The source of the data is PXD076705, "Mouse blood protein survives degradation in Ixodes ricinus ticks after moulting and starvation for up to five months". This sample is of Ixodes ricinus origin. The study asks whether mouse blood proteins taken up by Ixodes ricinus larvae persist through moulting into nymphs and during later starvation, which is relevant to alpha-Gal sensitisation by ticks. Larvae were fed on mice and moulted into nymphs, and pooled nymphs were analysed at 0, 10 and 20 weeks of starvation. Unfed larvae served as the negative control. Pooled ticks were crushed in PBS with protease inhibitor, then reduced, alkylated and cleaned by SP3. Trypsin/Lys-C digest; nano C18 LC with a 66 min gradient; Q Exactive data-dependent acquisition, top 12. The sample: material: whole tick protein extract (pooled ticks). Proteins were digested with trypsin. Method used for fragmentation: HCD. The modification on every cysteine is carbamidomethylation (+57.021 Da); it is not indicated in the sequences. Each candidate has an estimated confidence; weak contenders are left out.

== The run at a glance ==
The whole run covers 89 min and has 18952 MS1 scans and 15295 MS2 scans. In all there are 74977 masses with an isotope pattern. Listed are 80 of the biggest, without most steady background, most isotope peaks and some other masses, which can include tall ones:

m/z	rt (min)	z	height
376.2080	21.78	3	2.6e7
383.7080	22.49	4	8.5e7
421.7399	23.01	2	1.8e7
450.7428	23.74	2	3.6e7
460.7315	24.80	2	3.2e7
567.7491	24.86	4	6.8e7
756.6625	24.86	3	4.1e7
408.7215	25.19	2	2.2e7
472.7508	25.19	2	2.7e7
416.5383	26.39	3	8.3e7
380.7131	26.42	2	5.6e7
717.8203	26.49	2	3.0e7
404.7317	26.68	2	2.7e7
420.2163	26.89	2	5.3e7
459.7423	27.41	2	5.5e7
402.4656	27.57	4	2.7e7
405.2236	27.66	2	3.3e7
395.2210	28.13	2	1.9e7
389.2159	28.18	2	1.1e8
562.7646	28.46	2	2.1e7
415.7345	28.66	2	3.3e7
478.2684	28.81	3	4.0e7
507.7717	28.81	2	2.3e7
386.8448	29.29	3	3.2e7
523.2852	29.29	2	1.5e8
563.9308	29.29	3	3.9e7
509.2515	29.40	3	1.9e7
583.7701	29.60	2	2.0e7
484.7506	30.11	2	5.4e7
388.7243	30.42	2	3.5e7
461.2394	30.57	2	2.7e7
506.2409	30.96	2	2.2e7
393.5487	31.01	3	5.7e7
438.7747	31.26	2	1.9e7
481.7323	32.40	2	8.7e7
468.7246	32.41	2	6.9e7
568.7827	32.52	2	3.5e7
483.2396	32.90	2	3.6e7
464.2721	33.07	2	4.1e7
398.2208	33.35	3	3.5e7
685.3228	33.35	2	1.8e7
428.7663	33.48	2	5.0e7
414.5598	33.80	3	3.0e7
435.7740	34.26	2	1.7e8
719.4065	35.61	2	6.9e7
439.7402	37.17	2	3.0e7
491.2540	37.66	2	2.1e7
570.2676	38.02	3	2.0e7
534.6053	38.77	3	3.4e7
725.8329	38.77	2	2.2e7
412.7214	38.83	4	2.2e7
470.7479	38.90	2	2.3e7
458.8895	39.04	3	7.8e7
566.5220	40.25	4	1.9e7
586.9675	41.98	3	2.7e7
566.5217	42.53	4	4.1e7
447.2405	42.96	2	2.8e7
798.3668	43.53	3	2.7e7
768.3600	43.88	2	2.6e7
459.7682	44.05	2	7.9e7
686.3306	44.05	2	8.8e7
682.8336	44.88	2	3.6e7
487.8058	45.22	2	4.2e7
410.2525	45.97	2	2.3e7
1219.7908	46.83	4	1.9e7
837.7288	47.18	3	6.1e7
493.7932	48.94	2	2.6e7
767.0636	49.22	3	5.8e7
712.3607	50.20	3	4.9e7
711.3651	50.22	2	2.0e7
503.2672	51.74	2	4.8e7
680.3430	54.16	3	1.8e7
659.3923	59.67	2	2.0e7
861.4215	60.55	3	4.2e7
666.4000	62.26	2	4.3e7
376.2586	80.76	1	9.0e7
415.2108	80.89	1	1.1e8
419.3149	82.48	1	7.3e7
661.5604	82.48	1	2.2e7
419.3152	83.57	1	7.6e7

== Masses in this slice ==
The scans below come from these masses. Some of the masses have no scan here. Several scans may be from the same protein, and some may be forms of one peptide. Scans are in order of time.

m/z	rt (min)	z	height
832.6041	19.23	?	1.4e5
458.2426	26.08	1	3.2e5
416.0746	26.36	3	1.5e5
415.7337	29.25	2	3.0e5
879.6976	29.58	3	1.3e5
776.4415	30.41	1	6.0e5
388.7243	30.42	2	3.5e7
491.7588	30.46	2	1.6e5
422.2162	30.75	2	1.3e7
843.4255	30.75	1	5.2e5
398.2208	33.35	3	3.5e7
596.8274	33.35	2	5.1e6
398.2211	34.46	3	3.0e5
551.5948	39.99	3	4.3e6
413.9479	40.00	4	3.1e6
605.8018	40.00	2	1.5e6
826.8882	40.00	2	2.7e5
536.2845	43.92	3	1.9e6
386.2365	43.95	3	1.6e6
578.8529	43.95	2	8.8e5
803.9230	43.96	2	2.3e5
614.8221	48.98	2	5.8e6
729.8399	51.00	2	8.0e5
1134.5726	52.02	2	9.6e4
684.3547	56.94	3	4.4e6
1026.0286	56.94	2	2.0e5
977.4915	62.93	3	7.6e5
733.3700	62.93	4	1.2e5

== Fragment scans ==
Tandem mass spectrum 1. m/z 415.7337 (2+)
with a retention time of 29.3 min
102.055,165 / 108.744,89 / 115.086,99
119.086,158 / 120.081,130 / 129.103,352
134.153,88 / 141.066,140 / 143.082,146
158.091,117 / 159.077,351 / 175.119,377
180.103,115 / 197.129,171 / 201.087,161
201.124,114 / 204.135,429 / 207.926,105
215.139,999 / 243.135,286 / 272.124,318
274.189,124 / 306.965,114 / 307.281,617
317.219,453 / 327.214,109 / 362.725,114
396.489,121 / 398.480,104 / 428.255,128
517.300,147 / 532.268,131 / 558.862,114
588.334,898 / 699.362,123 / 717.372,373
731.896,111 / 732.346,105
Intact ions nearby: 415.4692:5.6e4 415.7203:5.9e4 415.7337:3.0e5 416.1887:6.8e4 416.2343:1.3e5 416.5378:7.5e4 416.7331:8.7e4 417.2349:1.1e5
First choice: LEAAELGK
Match probability: 0.98
Matched peaks: 102.06 is E immonium, 115.09 is int(AA-CO), 129.10 is y1-H2O, 143.08 is int(AA), 201.09 is int(EA), 204.14 is y2, 215.14 is a2, 243.14 is b2, 272.12 is int(EAA), 317.22 is y3, 428.26 is y4-H2O, 517.30 is y5, 588.33 is y6, 699.36 is y7-H2O, 717.37 is y7

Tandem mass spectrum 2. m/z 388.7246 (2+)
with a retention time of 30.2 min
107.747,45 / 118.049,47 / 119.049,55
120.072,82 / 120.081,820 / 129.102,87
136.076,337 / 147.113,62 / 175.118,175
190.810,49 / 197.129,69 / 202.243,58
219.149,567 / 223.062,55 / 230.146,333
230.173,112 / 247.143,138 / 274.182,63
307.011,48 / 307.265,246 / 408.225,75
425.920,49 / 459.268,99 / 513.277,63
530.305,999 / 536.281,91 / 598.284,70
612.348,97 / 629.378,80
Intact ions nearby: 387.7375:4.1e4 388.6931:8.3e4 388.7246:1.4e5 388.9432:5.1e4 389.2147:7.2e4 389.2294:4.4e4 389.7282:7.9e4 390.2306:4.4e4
First choice: FVAGLNR
Match probability: 0.90
Matched peaks: 120.08 is F immonium, 175.12 is y1, 219.15 is a2, 247.14 is b2, 459.27 is y4, 513.28 is y5-NH3, 530.31 is y5, 612.35 is y6-NH3, 629.38 is y6

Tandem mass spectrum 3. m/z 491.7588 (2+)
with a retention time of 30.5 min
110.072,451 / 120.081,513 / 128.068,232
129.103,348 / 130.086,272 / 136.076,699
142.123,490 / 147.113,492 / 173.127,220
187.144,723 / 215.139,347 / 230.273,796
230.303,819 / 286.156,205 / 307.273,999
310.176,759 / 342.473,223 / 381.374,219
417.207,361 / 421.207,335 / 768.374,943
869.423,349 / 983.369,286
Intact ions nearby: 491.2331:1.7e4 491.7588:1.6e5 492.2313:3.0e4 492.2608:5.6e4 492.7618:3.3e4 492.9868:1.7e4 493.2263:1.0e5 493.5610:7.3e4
First choice: LTTEVEYK
Match probability: 0.98
Matched peaks: 129.10 is y1-H2O, 130.09 is y1-NH3, 136.08 is Y immonium, 147.11 is y1, 187.14 is a2, 215.14 is b2, 310.18 is y2, 421.21 is y3-H2O, 768.37 is y6, 869.42 is y7

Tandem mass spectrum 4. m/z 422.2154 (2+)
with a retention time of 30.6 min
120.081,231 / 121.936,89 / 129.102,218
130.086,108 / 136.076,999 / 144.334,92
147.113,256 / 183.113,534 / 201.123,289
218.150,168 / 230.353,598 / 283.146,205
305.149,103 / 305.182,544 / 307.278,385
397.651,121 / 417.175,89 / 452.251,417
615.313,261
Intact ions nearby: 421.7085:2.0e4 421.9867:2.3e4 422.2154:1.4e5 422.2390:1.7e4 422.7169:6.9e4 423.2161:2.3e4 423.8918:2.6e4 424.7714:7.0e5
First choice: EVYFSAK
Match probability: 0.99
Matched peaks: 120.08 is F immonium, 129.10 is y1-H2O, 130.09 is y1-NH3, 136.08 is Y immonium, 147.11 is y1, 201.12 is a2, 218.15 is y2, 305.18 is y3, 452.25 is y4, 615.31 is y5

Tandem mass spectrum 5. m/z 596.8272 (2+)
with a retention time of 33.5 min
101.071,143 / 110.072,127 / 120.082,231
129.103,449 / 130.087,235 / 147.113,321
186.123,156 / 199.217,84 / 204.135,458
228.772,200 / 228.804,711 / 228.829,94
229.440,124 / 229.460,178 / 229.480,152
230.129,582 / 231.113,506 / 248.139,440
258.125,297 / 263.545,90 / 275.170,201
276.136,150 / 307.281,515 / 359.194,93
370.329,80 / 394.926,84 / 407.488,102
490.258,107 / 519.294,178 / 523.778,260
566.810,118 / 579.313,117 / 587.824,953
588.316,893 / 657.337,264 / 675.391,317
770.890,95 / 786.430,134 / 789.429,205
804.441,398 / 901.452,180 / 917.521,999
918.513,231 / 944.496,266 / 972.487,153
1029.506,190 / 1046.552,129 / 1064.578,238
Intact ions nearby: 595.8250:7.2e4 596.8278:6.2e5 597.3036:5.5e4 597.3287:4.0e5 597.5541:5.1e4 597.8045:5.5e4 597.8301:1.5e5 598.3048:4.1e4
First choice: QFIERPFAGK
Match probability: 0.99
Matched peaks: 101.07 is a1, 120.08 is F immonium, 129.10 is y1-H2O, 130.09 is y1-NH3, 147.11 is y1, 186.12 is y2-H2O, 204.14 is y2, 248.14 is a2, 258.13 is b2-H2O, 275.17 is y3, 276.14 is b2, 519.29 is y5, 523.78 is b9++, 587.82 is prec-H2O++, 588.32 is prec-NH3++, 657.34 is b5-NH3, 675.39 is y6, 786.43 is y7-H2O, 804.44 is y7, 901.45 is b7-NH3, 917.52 is y8, 972.49 is b8-NH3, 1029.51 is b9-NH3, 1046.55 is b9, 1064.58 is y9

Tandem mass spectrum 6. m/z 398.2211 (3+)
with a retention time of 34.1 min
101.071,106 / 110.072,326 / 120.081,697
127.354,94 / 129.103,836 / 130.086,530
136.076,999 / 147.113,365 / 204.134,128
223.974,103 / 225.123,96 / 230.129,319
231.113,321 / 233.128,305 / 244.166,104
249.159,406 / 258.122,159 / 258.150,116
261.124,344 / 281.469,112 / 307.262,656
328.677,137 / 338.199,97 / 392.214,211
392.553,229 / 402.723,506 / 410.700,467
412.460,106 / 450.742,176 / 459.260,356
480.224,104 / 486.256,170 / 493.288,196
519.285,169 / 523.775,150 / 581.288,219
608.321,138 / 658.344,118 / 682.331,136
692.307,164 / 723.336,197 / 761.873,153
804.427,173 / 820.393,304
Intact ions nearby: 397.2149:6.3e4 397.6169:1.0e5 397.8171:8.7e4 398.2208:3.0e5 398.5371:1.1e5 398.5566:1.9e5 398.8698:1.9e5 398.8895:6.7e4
Same neutral mass as scan 5, at another charge. Shared peaks include that scan's b9++, y1, y2, y5 and y7.
First choice: QFIERPFAGK
Match probability: 0.99
Matched peaks: 101.07 is a1, 120.08 is F immonium, 129.10 is y1-H2O, 130.09 is y1-NH3, 147.11 is y1, 204.13 is y2, 258.12 is b2-H2O, 258.15 is y3-NH3, 328.68 is b5-H2O++, 338.20 is y6++, 392.21 is prec-H2O+++, 402.72 is y7++, 450.74 is b7-H2O++, 459.26 is y8++, 486.26 is b8-H2O++, 519.29 is y5, 523.78 is b9++, 804.43 is y7

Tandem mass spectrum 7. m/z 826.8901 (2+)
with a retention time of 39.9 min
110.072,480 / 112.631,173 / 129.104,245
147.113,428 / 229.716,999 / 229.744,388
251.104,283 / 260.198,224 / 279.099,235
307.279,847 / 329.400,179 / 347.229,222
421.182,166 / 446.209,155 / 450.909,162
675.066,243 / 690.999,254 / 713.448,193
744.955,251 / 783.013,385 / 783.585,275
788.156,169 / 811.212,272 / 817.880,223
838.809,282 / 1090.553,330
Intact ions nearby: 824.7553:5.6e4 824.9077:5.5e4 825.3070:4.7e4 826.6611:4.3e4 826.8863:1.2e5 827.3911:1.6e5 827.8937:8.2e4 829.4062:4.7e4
First choice: DYFHGHSFESVSLK
Match probability: 0.90
Matched peaks: 110.07 is H immonium, 129.10 is y1-H2O, 147.11 is y1, 251.10 is a2, 260.20 is y2, 279.10 is b2, 347.23 is y3, 817.88 is prec-H2O++, 1090.55 is y10

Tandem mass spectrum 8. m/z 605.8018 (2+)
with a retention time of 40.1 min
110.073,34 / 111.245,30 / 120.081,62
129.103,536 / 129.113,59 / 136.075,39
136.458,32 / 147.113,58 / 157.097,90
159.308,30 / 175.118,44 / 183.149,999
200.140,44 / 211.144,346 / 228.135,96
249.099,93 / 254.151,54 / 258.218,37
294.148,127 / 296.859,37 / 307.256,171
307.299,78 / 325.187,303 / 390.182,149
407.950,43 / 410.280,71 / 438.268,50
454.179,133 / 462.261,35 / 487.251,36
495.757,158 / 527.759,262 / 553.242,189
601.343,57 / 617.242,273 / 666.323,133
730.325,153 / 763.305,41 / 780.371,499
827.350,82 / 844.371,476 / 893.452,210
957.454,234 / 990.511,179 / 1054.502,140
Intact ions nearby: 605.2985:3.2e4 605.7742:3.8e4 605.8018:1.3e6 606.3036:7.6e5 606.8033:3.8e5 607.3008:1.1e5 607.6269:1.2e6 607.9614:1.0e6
First choice: GVPLNLYCM(ox)K
Match probability: 0.99
Matched peaks: 129.10 is a2, 136.08 is Y immonium, 147.11 is y1, 157.10 is b2, 254.15 is b3, 294.15 is y2, 325.19 is int(PLN), 390.18 is y3-CH4SO, 438.27 is int(PLNL), 454.18 is y3, 495.76 is y8-CH4SO++, 527.76 is y8++, 553.24 is y4-CH4SO, 617.24 is y4, 730.33 is y5, 780.37 is y6-CH4SO, 827.35 is y6-NH3, 844.37 is y6, 893.45 is y7-CH4SO, 957.45 is y7, 990.51 is y8-CH4SO, 1054.50 is y8

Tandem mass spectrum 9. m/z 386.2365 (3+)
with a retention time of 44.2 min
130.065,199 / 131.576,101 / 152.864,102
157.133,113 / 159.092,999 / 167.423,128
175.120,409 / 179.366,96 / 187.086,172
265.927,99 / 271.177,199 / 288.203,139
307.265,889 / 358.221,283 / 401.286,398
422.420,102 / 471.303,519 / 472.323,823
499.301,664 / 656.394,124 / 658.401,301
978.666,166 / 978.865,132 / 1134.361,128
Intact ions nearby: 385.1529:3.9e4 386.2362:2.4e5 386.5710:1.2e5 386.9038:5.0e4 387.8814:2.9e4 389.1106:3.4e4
First choice: RSAALWALIR
Match probability: 0.99
Matched peaks: 159.09 is W immonium, 175.12 is y1, 271.18 is y2-NH3, 288.20 is y2, 401.29 is y3, 471.30 is a5, 472.32 is y4, 499.30 is b5, 658.40 is y5

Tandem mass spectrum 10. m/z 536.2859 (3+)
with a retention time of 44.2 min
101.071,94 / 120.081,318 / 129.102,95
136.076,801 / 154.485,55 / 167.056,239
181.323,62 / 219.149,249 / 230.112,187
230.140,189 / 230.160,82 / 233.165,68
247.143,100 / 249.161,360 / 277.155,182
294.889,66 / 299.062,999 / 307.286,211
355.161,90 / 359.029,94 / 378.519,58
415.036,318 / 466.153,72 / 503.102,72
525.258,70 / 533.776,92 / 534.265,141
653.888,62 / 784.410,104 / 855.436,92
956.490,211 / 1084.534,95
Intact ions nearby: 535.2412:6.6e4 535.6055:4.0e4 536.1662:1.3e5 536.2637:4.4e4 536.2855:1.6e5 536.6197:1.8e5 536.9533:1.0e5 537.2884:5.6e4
First choice: YLFVQTANFYRGK
Match probability: 0.90
Matched peaks: 101.07 is Q immonium, 120.08 is F immonium, 129.10 is y1-H2O, 136.08 is Y immonium, 219.15 is int(FV-CO), 230.11 is int(QT), 247.14 is int(FV), 249.16 is a2, 277.16 is b2, 533.78 is y9-H2O++, 534.27 is y9-NH3++, 784.41 is y6, 855.44 is y7, 956.49 is y8, 1084.53 is b9

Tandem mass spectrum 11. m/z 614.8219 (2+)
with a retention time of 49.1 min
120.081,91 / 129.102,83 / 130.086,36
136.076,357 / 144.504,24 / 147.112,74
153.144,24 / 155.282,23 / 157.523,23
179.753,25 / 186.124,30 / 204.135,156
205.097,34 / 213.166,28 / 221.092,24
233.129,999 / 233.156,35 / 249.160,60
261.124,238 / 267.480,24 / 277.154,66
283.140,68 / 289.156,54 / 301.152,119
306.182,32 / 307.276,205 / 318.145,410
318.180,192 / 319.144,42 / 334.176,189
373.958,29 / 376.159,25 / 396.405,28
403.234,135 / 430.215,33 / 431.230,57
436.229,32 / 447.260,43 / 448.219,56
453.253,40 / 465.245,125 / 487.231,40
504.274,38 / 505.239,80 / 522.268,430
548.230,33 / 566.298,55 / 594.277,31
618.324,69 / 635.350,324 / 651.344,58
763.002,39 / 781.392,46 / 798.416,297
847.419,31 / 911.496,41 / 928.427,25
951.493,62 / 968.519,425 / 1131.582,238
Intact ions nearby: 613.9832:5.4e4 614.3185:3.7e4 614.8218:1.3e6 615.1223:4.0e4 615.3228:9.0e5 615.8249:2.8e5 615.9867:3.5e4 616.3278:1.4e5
First choice: PYGLYLGFNGK
Match probability: 0.99
Matched peaks: 120.08 is F immonium, 129.10 is y1-H2O, 130.09 is y1-NH3, 136.08 is Y immonium, 147.11 is y1, 186.12 is y2-H2O, 204.14 is y2, 205.10 is int(GF), 221.09 is int(YG), 233.13 is a2, 249.16 is int(LY-CO), 261.12 is b2, 277.15 is int(LY), 301.15 is y3-NH3, 318.15 is b3, 318.18 is y3, 334.18 is int(YGL), 376.16 is int(GFNG), 403.23 is a4, 431.23 is b4, 447.26 is int(GLYL), 448.22 is y4-NH3, 465.25 is y4, 505.24 is y5-NH3, 522.27 is y5, 566.30 is y10++, 618.32 is y6-NH3, 635.35 is y6, 781.39 is y7-NH3, 798.42 is y7, 911.50 is y8, 951.49 is y9-NH3, 968.52 is y9, 1131.58 is y10

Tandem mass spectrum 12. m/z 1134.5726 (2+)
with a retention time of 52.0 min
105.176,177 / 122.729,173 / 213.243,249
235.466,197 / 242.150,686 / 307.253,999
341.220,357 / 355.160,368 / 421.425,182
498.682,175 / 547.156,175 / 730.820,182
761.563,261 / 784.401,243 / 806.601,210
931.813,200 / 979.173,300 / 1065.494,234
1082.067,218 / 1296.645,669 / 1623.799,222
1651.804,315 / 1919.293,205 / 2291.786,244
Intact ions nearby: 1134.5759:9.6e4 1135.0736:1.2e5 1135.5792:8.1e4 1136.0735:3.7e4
First choice: IQVYNPEQPLQSSGFAFQSK
Match probability: 0.30
Close rivals: LQVYNPEQPLQSSGFAFQSK 0.30; another sequence or form 0.40
I/L variants: identical fragment masses.
Matched peaks for the leading candidate: 242.15 is b2, 341.22 is b3, 355.16 is int(PEQ), 784.40 is y7, 1296.65 is y12

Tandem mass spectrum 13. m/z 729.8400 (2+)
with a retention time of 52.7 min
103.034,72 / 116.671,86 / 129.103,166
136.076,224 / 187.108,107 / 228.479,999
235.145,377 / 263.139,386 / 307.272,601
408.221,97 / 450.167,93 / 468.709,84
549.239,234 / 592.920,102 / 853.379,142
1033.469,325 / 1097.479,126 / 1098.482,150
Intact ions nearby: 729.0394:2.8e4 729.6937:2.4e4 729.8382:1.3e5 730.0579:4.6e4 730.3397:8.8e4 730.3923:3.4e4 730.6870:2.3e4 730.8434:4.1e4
First choice: YVVPM(ox)WDDVYR
Match probability: 0.90
Matched peaks: 136.08 is Y immonium, 235.15 is a2, 263.14 is b2, 549.24 is y8++, 853.38 is y6, 1033.47 is y8-CH4SO, 1097.48 is y8, 1098.48 is y8 isotope

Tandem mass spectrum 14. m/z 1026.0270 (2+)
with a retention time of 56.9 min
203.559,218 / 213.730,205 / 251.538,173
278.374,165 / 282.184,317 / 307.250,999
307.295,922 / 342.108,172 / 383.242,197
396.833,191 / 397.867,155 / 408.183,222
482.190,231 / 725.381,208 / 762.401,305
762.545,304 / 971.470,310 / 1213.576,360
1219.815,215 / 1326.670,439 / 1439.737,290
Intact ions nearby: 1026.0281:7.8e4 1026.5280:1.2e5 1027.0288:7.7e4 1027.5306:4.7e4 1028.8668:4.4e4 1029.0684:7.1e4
First choice: ENSPALLIELAEVCEHVK
Match probability: 0.90
Matched peaks: 383.24 is y3, 482.19 is b5-NH3, 725.38 is b7, 971.47 is y8, 1213.58 is y10, 1326.67 is y11, 1439.74 is y12

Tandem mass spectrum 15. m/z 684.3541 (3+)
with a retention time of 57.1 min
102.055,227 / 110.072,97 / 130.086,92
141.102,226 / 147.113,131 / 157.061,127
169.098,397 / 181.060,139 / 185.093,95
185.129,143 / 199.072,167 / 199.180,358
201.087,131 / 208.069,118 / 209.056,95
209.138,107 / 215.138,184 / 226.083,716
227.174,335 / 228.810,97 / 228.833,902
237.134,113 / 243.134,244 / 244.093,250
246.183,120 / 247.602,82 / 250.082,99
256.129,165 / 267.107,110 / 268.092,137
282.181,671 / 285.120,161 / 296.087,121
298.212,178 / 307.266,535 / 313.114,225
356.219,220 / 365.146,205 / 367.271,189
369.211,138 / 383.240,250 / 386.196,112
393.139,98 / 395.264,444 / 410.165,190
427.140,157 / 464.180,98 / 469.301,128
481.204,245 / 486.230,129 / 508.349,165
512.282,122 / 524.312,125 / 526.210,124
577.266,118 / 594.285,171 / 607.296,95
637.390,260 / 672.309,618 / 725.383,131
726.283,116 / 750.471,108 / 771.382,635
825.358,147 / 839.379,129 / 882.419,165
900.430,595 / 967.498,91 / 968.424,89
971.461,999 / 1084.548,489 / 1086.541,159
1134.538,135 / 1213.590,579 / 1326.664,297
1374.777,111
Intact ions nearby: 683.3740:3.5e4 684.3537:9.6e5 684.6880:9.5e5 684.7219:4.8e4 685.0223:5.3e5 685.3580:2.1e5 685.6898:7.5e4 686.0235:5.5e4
Same neutral mass as scan 14, in a different charge state and at about the same time. Recurring here: scan 14's b7, y3, y8, y10 and y11.
First choice: ENSPALLIELAEVCEHVK
Match probability: 0.99
Matched peaks: 102.06 is a1, 110.07 is H immonium, 130.09 is y1-NH3, 141.10 is int(PA-CO), 147.11 is y1, 169.10 is int(PA), 185.09 is int(SP), 185.13 is int(AL), 199.18 is int(LL-CO), 201.09 is int(AE), 209.14 is int(HV-CO), 215.14 is int(IE-CO), 226.08 is b2-H2O, 227.17 is int(LL), 237.13 is int(HV), 243.13 is int(IE), 244.09 is b2, 246.18 is y2, 256.13 is int(SPA), 267.11 is int(EH), 282.18 is int(PAL), 298.21 is int(ALL), 313.11 is b3-H2O, 356.22 is int(LIE), 369.21 is int(SPAL), 383.24 is y3, 386.20 is y6++, 395.26 is int(PALL), 410.17 is b4-H2O, 427.14 is int(CEH), 469.30 is int(LLIE), 481.20 is b5-H2O, 486.23 is y8++, 508.35 is int(PALLI), 512.28 is y4, 526.21 is int(VCEH), 594.29 is b6-H2O, 607.30 is y10++, 637.39 is int(PALLIE), 672.31 is y5, 725.38 is b7, 771.38 is y6, 882.42 is y7-H2O, 900.43 is y7, 967.50 is b9, 971.46 is y8, 1084.55 is y9, 1213.59 is y10, 1326.66 is y11

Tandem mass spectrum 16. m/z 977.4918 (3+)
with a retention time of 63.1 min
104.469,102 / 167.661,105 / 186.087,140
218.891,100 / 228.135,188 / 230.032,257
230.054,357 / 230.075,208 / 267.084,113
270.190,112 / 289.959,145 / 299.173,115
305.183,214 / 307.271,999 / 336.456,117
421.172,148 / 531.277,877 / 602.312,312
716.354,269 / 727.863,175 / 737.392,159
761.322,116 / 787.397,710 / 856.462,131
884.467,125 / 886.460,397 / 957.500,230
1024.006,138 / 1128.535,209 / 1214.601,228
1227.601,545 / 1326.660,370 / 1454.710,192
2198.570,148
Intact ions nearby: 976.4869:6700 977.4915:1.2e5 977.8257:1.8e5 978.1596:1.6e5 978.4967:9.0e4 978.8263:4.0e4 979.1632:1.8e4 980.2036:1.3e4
First choice: NALSTLHFEDVVQVYEQAVANAPEASK
Match probability: 0.99
Matched peaks: 186.09 is b2, 228.14 is int(VQ), 299.17 is b3, 305.18 is y3, 421.17 is int(YEQ), 531.28 is y5, 602.31 is y6, 716.35 is y7, 727.86 is b13++, 737.39 is b7, 787.40 is y8, 856.46 is a8, 884.47 is b8, 886.46 is y9, 957.50 is y10, 1024.01 is y19++, 1128.54 is b10, 1214.60 is y12, 1227.60 is b11, 1326.66 is b12, 1454.71 is b13

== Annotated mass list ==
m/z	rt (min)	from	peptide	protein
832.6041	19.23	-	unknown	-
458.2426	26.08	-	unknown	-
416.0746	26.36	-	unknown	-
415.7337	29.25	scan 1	LEAAELGK	a variant or close relative of Putative vitellogenin-2 (V5GJN1)
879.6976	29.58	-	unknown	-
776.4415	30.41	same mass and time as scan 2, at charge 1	FVAGLNR	a variant or close relative of Putative vitellogenin-2 (V5GJN1)
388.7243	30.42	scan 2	FVAGLNR	a variant or close relative of Putative vitellogenin-2 (V5GJN1)
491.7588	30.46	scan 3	LTTEVEYK	a variant or close relative of Putative vitellogenin-2 (V5GJN1)
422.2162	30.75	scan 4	EVYFSAK	a variant or close relative of Putative vitellogenin-2 (V5GJN1)
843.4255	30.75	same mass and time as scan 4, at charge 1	EVYFSAK	a variant or close relative of Putative vitellogenin-2 (V5GJN1)
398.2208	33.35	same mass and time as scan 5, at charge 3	QFIERPFAGK	a variant or close relative of Putative vitellogenin-2 (V5GJN1)
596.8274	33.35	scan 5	QFIERPFAGK	a variant or close relative of Putative vitellogenin-2 (V5GJN1)
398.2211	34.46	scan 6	QFIERPFAGK	a variant or close relative of Putative vitellogenin-2 (V5GJN1)
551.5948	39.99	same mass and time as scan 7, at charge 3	DYFHGHSFESVSLK	a variant or close relative of Putative vitellogenin-2 (V5GJN1)
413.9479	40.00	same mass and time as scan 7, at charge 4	DYFHGHSFESVSLK	a variant or close relative of Putative vitellogenin-2 (V5GJN1)
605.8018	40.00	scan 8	GVPLNLYCM(ox)K	a variant or close relative of Putative vitellogenin-2 (V5GJN1)
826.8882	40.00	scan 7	DYFHGHSFESVSLK	a variant or close relative of Putative vitellogenin-2 (V5GJN1)
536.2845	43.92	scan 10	YLFVQTANFYRGK	a variant or close relative of Putative vitellogenin-2 (V5GJN1)
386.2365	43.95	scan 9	RSAALWALIR	a variant or close relative of Putative vitellogenin-2 (V5GJN1)
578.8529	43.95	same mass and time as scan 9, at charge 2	RSAALWALIR	a variant or close relative of Putative vitellogenin-2 (V5GJN1)
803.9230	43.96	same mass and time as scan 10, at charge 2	YLFVQTANFYRGK	a variant or close relative of Putative vitellogenin-2 (V5GJN1)
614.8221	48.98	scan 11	PYGLYLGFNGK	a variant or close relative of Putative vitellogenin-2 (V5GJN1)
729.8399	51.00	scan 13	YVVPM(ox)WDDVYR	a variant or close relative of Putative vitellogenin-2 (V5GJN1)
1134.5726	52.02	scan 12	IQVYNPEQPLQSSGFAFQSK (only a guess)	a variant or close relative of Putative vitellogenin-2 (V5GJN1), if the peptide is right
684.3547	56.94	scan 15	ENSPALLIELAEVCEHVK	a variant or close relative of Putative vitellogenin-2 (V5GJN1)
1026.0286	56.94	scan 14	ENSPALLIELAEVCEHVK	a variant or close relative of Putative vitellogenin-2 (V5GJN1)
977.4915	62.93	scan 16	NALSTLHFEDVVQVYEQAVANAPEASK	a variant or close relative of Putative vitellogenin-2 (V5GJN1)
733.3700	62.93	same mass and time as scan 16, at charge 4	NALSTLHFEDVVQVYEQAVANAPEASK	a variant or close relative of Putative vitellogenin-2 (V5GJN1)

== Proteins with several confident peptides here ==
- Scans 1, 2, 3, 4, 5, 6, 7, 8, 9, 10, 11, 13, 14, 15 and 16: 13 peptides of Putative vitellogenin-2 (V5GJN1) or of its close relatives. Scan 12 may belong here too.